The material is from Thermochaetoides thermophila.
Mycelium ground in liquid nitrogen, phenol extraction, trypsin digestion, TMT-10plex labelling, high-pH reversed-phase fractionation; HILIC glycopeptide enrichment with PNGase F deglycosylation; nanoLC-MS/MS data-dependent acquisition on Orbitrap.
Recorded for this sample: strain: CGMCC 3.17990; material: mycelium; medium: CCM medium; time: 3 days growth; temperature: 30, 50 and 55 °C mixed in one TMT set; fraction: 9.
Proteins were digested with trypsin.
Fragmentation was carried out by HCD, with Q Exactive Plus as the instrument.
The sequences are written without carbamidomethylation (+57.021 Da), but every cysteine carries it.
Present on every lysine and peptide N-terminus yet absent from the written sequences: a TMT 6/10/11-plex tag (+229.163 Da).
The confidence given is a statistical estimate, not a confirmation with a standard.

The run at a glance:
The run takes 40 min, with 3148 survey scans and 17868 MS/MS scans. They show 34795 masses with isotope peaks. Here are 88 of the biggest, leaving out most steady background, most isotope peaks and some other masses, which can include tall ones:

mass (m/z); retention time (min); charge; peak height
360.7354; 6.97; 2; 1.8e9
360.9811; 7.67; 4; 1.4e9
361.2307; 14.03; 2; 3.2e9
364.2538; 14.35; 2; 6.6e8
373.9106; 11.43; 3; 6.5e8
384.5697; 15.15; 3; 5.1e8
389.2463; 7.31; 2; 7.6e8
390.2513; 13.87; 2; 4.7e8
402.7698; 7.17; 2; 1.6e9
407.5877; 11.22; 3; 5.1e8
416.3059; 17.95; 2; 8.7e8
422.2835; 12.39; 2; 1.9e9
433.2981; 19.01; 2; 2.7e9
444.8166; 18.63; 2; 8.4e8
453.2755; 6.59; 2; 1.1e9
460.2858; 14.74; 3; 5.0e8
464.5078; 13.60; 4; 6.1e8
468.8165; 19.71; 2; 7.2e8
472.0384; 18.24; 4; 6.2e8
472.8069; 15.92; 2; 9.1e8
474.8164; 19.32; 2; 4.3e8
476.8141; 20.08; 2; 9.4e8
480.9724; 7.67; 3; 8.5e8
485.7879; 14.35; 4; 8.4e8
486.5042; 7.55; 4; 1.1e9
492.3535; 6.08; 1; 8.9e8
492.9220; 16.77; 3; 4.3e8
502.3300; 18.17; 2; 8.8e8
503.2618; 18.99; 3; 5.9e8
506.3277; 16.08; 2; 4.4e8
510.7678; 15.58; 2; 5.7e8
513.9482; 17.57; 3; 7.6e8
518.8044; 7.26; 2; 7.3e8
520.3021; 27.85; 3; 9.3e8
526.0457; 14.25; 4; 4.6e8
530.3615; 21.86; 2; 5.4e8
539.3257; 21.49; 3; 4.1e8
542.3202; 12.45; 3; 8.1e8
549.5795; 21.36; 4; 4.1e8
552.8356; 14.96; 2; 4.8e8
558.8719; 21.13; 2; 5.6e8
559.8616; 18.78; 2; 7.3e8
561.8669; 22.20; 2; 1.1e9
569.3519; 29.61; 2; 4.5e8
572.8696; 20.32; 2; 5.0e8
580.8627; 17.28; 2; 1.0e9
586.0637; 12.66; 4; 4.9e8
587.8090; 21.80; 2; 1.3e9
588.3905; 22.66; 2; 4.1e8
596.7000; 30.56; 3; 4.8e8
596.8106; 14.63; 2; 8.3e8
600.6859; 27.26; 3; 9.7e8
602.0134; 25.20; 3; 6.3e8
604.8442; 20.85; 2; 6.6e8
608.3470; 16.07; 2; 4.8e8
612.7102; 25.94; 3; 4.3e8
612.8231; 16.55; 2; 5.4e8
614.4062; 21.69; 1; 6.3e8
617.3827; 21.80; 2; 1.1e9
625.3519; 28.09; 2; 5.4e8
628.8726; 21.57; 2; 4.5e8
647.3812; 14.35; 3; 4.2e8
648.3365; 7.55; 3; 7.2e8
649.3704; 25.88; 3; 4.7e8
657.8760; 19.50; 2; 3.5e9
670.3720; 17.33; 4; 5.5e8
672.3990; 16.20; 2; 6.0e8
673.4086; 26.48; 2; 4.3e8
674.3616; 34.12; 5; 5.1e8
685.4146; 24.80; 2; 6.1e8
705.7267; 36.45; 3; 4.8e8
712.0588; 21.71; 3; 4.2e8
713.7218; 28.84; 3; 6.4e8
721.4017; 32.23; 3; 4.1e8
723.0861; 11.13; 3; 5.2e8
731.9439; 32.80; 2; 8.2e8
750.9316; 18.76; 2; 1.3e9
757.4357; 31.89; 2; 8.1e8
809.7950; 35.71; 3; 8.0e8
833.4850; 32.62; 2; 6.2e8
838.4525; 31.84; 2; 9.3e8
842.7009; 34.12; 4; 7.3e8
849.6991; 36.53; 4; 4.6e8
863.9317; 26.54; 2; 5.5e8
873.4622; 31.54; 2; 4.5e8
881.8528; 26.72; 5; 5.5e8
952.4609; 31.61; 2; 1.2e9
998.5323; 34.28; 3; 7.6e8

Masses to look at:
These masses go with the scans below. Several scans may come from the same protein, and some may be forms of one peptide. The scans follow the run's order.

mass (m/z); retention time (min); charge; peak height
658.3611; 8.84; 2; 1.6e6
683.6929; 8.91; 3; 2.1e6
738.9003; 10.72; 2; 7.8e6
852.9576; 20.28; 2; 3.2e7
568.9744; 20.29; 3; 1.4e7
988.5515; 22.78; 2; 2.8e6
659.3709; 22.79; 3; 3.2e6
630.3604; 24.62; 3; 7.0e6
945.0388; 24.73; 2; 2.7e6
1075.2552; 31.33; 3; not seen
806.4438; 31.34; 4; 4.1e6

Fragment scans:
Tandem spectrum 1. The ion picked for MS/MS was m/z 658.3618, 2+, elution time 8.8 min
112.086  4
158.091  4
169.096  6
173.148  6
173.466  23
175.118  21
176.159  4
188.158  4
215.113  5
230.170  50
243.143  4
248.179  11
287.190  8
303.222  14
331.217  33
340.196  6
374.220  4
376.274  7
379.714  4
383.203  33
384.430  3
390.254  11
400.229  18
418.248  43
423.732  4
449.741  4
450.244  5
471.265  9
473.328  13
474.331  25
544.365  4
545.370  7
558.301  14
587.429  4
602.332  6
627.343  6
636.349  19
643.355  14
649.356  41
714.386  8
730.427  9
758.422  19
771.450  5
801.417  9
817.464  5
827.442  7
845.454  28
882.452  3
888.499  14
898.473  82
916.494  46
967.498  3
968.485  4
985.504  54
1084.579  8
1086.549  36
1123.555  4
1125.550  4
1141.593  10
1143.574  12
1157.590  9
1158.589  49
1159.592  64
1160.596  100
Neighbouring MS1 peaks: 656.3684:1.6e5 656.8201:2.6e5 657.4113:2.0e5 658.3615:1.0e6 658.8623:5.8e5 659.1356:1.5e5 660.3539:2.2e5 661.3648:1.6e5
Sequence: TSPSGVSAPAGR (firm, 99%)
Fragment annotation:
- y10, 898.473
- y11, 985.504
- whole tag, 230.170
- b8, 916.494
- b2, 418.248
- precursor-18^2, 649.356
- b1, 331.217
- y4-17, 383.203
- b7, 845.454
- y1, 175.118
- b6, 758.422
- y4, 400.229
- y6, 558.301
- a1, 303.222
- a8, 888.499
- a2, 390.254
- b11, 1141.593
- y9, 801.417
- a6, 730.427
- y5, 471.265
- b10, 1084.579
- y8, 714.386
- b7-18, 827.442
- b4, 602.332
- internal AP, 169.096
- y2-17, 215.113
- a7, 817.464
- y1-17, 158.091
- imm. R-17, 112.086
- y11-17, 968.485
- y10^2, 449.741
- y11-18, 967.498

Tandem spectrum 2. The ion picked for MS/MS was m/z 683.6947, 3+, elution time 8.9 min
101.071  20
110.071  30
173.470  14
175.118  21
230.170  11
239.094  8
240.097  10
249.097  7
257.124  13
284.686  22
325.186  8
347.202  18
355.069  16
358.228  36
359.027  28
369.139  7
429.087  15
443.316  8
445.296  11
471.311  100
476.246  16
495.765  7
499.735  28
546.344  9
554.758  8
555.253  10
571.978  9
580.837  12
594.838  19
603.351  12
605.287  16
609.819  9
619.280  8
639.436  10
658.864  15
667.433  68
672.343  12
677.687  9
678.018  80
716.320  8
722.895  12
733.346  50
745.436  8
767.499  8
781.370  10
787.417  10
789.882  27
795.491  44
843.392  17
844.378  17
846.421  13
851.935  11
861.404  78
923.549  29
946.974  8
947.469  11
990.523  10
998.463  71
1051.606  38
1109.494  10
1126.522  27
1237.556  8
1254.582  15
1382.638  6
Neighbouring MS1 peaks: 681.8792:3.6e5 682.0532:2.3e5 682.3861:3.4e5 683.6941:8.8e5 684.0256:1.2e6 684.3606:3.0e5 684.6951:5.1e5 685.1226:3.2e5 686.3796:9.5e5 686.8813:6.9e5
Sequence: QIPVQQQHQQEEATR (firm, 99%)
Fragment annotation:
- b2, 471.311
- precursor-17^3, 678.018
- y7, 861.404
- y8, 998.463
- b4, 667.433
- y6, 733.346
- b5, 795.491
- b7, 1051.606
- b1, 358.228
- imm. H, 110.071
- b6, 923.549
- y8^2, 499.735
- y13^2, 789.882
- y9, 1126.522
- y1, 175.118
- imm. Q, 101.071
- b8^2, 594.838
- y3, 347.202
- y7-18, 843.392
- y7-17, 844.378
- y4, 476.246
- y5, 605.287
- b9^2, 658.864
- y10, 1254.582
- y14^2, 846.421
- internal QQ, 257.124
- b10^2, 722.895
- b12^2, 851.935
- whole tag, 230.170
- y13-17^2, 781.370
- a4, 639.436
- b11^2, 787.417
- y9-17^2, 555.253
- y9-17, 1109.494
- precursor-18^3, 677.687
- y10-17, 1237.556
- y10-17^2, 619.280
- y9-18^2, 554.758
- y6-17, 716.320
- a2, 443.316
- internal PVQ, 325.186
- a5, 767.499
- y11, 1382.638

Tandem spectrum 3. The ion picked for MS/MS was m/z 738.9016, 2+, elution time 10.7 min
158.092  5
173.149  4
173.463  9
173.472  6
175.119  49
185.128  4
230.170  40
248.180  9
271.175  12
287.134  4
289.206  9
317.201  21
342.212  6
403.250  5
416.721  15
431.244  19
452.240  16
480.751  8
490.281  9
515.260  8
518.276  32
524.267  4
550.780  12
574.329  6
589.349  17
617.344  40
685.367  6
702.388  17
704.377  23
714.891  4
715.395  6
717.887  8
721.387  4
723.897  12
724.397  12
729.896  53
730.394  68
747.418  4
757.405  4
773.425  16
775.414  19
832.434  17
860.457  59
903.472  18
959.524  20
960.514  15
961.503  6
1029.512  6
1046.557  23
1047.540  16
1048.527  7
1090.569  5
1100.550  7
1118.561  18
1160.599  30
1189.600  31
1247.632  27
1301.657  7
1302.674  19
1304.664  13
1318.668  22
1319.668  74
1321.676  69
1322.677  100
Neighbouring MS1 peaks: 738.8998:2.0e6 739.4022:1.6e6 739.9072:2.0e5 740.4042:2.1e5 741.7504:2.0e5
Sequence: INGPFSDSAAIR (fair, 70%)
Fragment annotation:
- precursor-17^2, 730.394
- precursor-18^2, 729.896
- y1, 175.119
- whole tag, 230.170
- b10, 1189.600
- b11, 1302.674
- b9, 1118.561
- b8, 1047.540
- b7, 960.514
- y2-17, 271.175
- b9-18, 1100.550
- b8-18, 1029.512
- y3-17, 342.212
- y1-17, 158.092
- a9, 1090.569

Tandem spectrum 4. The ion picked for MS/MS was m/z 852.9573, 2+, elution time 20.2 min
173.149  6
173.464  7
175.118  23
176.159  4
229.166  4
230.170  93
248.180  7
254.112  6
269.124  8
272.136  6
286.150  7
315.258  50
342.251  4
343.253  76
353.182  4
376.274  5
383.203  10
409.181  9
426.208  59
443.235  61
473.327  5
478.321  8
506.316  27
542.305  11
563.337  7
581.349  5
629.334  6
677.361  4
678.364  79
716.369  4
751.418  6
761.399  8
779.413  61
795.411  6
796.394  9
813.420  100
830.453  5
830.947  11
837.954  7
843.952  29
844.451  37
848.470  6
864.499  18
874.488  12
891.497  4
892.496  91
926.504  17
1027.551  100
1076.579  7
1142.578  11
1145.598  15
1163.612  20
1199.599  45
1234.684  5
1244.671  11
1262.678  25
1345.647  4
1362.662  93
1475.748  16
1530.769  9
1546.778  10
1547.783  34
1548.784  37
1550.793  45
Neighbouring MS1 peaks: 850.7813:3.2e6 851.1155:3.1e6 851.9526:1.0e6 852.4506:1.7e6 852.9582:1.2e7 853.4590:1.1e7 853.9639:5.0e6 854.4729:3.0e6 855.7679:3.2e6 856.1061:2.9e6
Sequence: IYGDTIPSSVPGNR (firm, 99%)
Fragment annotation:
- y8, 813.420
- y10, 1027.551
- whole tag, 230.170
- y13, 1362.662
- b6, 892.496
- b4, 678.364
- b1, 343.253
- y4, 443.235
- b5, 779.413
- y4-17, 426.208
- a1, 315.258
- y12, 1199.599
- precursor-17^2, 844.451
- precursor-18^2, 843.952
- b2, 506.316
- b10, 1262.678
- y1, 175.118
- b9, 1163.612
- a6, 864.499
- y9, 926.504
- b9-18, 1145.598
- b6-18, 874.488
- y11, 1142.578
- y5, 542.305
- b10-18, 1244.671
- y8-17, 796.394
- a2, 478.321
- b5-18, 761.399
- internal PGN, 269.124
- b8, 1076.579
- b3, 563.337
- y6, 629.334
- y2-17, 272.136
- a5, 751.418
- y8-18, 795.411
- a10, 1234.684
- y13-17, 1345.647
- y7, 716.369

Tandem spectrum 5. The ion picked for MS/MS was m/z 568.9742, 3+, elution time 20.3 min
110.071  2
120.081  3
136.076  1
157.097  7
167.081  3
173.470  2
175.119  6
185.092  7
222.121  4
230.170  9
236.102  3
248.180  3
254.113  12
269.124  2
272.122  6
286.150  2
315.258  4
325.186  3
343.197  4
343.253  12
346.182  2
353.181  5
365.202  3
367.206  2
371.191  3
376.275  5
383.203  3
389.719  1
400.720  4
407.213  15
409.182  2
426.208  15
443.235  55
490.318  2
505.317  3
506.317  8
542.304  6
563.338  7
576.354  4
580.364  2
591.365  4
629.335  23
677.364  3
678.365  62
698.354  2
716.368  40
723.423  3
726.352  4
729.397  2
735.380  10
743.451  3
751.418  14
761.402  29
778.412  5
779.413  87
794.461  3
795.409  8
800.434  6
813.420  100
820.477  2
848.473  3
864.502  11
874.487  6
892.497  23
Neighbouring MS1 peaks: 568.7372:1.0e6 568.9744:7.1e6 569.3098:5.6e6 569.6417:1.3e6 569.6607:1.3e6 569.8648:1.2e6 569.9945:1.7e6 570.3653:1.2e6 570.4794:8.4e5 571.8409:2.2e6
Same neutral mass as scan 4, in a different charge state and at about the same time. Shared peaks include scan 4's b5, b6, y1, y4, y5, y6, y7 and y8.
Sequence: IYGDTIPSSVPGNR (firm, 99%)
Fragment annotation:
- y8, 813.420
- b5, 779.413
- b4, 678.365
- y4, 443.235
- y7, 716.368
- b5-18, 761.402
- y6, 629.335
- b6, 892.497
- y8^2, 407.213
- y4-17, 426.208
- a5, 751.418
- internal PSS-18, 254.113
- b1, 343.253
- a6, 864.502
- whole tag, 230.170
- b2, 506.317
- y8-18, 795.409
- b3, 563.338
- internal PS, 185.092
- internal PS-28, 157.097
- internal PSS, 272.122
- b6-18, 874.487
- y5, 542.304
- y1, 175.119
- y4^2, 222.121
- a1, 315.258
- internal PSSV, 371.191
- internal PS-18, 167.081
- y7-18, 698.354
- y3, 346.182
- internal PGN, 269.124
- imm. Y, 136.076

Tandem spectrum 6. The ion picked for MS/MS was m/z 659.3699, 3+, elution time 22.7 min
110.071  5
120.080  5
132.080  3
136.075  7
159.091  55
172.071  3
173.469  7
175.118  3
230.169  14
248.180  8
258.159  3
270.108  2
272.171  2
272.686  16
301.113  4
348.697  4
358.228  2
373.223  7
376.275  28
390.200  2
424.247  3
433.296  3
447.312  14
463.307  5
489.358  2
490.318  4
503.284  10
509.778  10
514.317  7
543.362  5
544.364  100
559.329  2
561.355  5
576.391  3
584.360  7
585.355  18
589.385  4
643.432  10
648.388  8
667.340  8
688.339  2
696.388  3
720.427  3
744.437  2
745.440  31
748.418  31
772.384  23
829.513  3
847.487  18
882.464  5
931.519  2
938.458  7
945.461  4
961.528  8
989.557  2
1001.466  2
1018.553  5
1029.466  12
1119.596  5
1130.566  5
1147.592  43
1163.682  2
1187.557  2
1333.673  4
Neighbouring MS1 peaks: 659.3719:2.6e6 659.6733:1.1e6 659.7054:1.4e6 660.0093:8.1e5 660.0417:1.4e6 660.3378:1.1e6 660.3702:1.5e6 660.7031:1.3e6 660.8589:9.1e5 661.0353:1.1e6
Sequence: QGVAYVNGEWVPAK (firm, 99%)
Fragment annotation:
- y3, 544.364
- imm. W, 159.091
- b9, 1147.592
- b5, 748.418
- y1, 376.275
- b6, 847.487
- b4, 585.355
- y3^2, 272.686
- whole tag, 230.169
- y2, 447.312
- y4, 643.432
- b7, 961.528
- b3, 514.317
- imm. Y, 136.075
- a9, 1119.596
- b8, 1018.553
- b9-17, 1130.566
- internal NGE, 301.113
- b10, 1333.673
- y5, 829.513
- internal NG, 172.071
- a5, 720.427
- b1, 358.228

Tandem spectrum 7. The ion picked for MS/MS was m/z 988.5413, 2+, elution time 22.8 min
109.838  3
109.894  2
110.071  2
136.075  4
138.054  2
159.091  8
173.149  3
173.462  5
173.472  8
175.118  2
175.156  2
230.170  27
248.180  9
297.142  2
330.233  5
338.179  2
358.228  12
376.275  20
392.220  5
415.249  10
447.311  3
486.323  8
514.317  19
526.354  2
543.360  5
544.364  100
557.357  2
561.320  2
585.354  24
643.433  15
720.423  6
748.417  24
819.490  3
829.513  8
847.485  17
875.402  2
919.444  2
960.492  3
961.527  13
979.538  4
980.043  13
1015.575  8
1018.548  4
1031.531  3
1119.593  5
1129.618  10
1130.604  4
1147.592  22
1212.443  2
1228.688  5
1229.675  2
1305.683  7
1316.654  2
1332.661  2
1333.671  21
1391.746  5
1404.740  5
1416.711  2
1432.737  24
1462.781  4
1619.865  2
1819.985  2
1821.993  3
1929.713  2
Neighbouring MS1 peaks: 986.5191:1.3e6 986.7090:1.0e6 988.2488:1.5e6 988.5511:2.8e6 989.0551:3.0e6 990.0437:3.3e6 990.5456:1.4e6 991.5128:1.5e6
Same neutral mass as scan 6, at another charge and at about the same time. Recurring here: that scan's b8, b9, b10, y1, y2, y3, y4 and y5.
Sequence: QGVAYVNGEWVPAK (good, 90%)
Fragment annotation:
- y3, 544.364
- whole tag, 230.170
- b5, 748.417
- b11, 1432.737
- b4, 585.354
- b9, 1147.592
- b10, 1333.671
- y1, 376.275
- b3, 514.317
- b6, 847.485
- y4, 643.433
- b7, 961.527
- precursor-17^2, 980.043
- b1, 358.228
- y8, 1129.618
- b2, 415.249
- imm. W, 159.091
- y7, 1015.575
- y5, 829.513
- a3, 486.323
- a10, 1305.683
- a5, 720.423
- y9, 1228.688
- y10, 1391.746
- a11, 1404.740
- a9, 1119.593
- a1, 330.233
- b8, 1018.548
- y11, 1462.781
- precursor-18^2, 979.538
- imm. Y, 136.075
- a6, 819.490
- y2, 447.311
- b10-17, 1316.654
- a4, 557.357
- y3-18, 526.354

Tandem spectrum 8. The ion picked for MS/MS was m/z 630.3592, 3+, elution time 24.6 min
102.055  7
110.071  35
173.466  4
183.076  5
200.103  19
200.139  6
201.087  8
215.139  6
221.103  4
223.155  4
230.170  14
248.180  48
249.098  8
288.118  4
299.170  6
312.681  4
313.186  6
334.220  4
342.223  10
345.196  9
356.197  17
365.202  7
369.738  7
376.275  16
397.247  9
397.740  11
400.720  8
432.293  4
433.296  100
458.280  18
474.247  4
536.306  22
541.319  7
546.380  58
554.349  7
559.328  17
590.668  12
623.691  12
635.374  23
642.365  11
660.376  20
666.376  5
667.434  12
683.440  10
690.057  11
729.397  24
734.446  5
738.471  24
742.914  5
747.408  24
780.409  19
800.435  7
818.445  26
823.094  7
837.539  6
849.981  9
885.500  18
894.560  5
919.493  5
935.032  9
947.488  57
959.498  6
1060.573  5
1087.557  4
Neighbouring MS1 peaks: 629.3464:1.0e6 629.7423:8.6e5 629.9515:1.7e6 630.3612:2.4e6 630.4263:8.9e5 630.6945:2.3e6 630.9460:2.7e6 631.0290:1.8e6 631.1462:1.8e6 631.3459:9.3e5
Sequence: VGPALAVGCTVVCK (good, 90%)
Fragment annotation:
- b6, 738.471
- y3, 635.374
- y2, 536.306
- y1, 376.275
- whole tag, 230.170
- b5, 667.434
- b4, 554.349
- b7, 837.539
- y4, 734.446
- b8, 894.560

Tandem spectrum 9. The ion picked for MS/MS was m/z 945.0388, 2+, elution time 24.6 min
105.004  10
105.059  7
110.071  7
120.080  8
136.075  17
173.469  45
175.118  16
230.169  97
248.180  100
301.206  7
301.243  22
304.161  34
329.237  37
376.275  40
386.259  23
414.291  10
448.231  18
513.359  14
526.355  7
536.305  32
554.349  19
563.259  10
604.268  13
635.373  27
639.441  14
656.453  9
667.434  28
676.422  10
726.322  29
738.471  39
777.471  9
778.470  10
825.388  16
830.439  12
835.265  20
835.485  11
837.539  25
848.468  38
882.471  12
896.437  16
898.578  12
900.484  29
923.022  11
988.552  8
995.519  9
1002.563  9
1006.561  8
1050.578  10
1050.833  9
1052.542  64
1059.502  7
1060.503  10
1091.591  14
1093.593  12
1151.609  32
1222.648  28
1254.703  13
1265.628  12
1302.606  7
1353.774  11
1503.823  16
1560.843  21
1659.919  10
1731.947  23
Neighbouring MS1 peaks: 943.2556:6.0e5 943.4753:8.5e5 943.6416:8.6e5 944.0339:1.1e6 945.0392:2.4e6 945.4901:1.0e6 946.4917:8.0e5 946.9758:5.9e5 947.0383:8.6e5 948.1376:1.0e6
Same neutral mass as scan 8, in a different charge state and at about the same time. The peaks in common include scan 8's b4, b5, b6, b7, y1, y2 and y3.
Sequence: VGPALAVGCTVVCK (firm, 99%)
Fragment annotation:
- whole tag, 230.169
- y7, 1052.542
- y1, 376.275
- b6, 738.471
- b1, 329.237
- y8, 1151.609
- y2, 536.305
- y9, 1222.648
- b5, 667.434
- y3, 635.373
- b7, 837.539
- b2, 386.259
- a1, 301.243
- y13, 1560.843
- b4, 554.349
- y12, 1503.823
- a5, 639.441
- b11, 1254.703
- y5, 835.485
- b12, 1353.774
- y6, 995.519
- a4, 526.355

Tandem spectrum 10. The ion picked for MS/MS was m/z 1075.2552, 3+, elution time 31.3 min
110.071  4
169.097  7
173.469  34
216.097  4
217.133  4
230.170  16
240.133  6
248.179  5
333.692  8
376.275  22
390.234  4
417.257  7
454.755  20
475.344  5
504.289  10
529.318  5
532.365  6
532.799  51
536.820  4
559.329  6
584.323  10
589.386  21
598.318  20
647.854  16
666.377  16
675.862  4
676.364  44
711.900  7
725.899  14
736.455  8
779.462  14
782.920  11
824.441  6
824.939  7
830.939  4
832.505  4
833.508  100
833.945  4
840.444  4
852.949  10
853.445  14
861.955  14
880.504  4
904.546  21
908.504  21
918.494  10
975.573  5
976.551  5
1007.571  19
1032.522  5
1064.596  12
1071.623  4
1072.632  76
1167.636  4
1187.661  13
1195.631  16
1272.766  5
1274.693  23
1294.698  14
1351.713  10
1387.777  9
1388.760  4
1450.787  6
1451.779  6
Sequence: VAEHLEVGMVGVNTGLISDPAAPFGGVK via the M+1 peak (firm, 99%)
Fragment annotation:
- y6, 833.508
- y9, 1072.632
- b8^2, 532.799
- b11^2, 676.364
- y11, 1274.693
- y1, 376.275
- y7, 904.546
- y4, 589.386
- b6, 908.504
- b9^2, 598.318
- b6^2, 454.755
- b7, 1007.571
- b4, 666.377
- b9, 1195.631
- whole tag, 230.170
- b10^2, 647.854
- b10, 1294.698
- b15-17^2, 853.445
- b5, 779.462
- b15^2, 861.955
- b12^2, 725.899
- y10, 1187.661
- b8, 1064.596
- b13^2, 782.920
- b16^2, 918.494
- b11, 1351.713
- b7^2, 504.289
- b15-18^2, 852.949
- y12, 1387.777
- y5, 736.455
- b4^2, 333.692
- b14-18^2 13C, 824.939
- internal PA, 169.097
- y6^2, 417.257
- y3, 532.365
- b12 13C, 1451.779
- internal PAA, 240.133
- b12, 1450.787
- b14-18^2, 824.441
- y2, 475.344
- b3, 529.318
- y8, 975.573
- b5^2, 390.234
- internal NT, 216.097
- a9, 1167.636
- y9^2, 536.820
- imm. H, 110.071
- a6, 880.504

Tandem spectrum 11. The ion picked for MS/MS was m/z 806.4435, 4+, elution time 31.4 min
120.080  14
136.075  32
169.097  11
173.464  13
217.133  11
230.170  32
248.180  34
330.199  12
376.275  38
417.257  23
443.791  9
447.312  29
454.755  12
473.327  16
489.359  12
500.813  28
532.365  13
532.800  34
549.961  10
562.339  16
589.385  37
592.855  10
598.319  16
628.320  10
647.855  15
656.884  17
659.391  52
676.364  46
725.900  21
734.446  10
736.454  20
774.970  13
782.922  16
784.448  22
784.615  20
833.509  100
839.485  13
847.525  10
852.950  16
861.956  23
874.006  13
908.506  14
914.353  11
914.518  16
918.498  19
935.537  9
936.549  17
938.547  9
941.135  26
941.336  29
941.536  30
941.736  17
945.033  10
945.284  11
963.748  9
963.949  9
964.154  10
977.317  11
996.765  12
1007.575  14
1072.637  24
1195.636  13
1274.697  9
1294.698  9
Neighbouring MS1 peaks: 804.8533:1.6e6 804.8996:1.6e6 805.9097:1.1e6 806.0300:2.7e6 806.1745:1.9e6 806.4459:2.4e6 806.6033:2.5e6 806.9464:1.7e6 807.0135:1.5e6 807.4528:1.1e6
Sequence: VAEHLEVGMVGVNTGLISDPAAPFGGVK (firm, 99%)
Fragment annotation:
- y6, 833.509
- b11^2, 676.364
- y1, 376.275
- y4, 589.385
- b8^2, 532.800
- whole tag, 230.170
- y9, 1072.637
- y6^2, 417.257
- b15^2, 861.956
- b12^2, 725.900
- y5, 736.454
- b16^2, 918.498
- b9^2, 598.319
- b15-18^2, 852.950
- b13^2, 782.922
- b10^2, 647.855
- b7, 1007.575
- b6, 908.506
- imm. F, 120.080
- b9, 1195.636
- y3, 532.365
- b6^2, 454.755
- internal PA, 169.097
- y11, 1274.697
- b10, 1294.698

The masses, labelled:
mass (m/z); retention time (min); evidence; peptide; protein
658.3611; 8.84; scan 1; TSPSGVSAPAGR; Uncharacterized protein (G0SGN5)
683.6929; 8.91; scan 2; QIPVQQQHQQEEATR; Uncharacterized protein (G0SGN5)
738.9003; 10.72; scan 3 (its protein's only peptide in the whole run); INGPFSDSAAIR (uncertain); SH3 domain-containing protein (G0S7A8), if the peptide is right (rests on one peptide)
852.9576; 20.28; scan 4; IYGDTIPSSVPGNR; Succinate-semialdehyde dehydrogenase (G0SHV5)
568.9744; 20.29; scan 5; IYGDTIPSSVPGNR; Succinate-semialdehyde dehydrogenase (G0SHV5)
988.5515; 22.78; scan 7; QGVAYVNGEWVPAK; Succinate-semialdehyde dehydrogenase (G0SHV5)
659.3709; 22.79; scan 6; QGVAYVNGEWVPAK; Succinate-semialdehyde dehydrogenase (G0SHV5)
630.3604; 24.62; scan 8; VGPALAVGCTVVCK; Succinate-semialdehyde dehydrogenase (G0SHV5)
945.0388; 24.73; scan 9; VGPALAVGCTVVCK; Succinate-semialdehyde dehydrogenase (G0SHV5)
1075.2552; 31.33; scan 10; VAEHLEVGMVGVNTGLISDPAAPFGGVK via the M+1 peak; Succinate-semialdehyde dehydrogenase (G0SHV5)
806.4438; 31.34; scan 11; VAEHLEVGMVGVNTGLISDPAAPFGGVK; Succinate-semialdehyde dehydrogenase (G0SHV5)

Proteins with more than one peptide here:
- Scans 1 and 2: 2 peptides of Uncharacterized protein (CTHT_0066990, G0SGN5, Chaetomium thermophilum). These scans cover residues 157-168 and 666-680 of its 801 residues.
- Scans 4, 5, 6, 7, 8, 9, 10 and 11: 4 peptides of Succinate-semialdehyde dehydrogenase (CTHT_0073510, G0SHV5, Chaetomium thermophilum). These scans cover residues 14-27, 130-143, 171-184 and 436-463 of its 495 residues.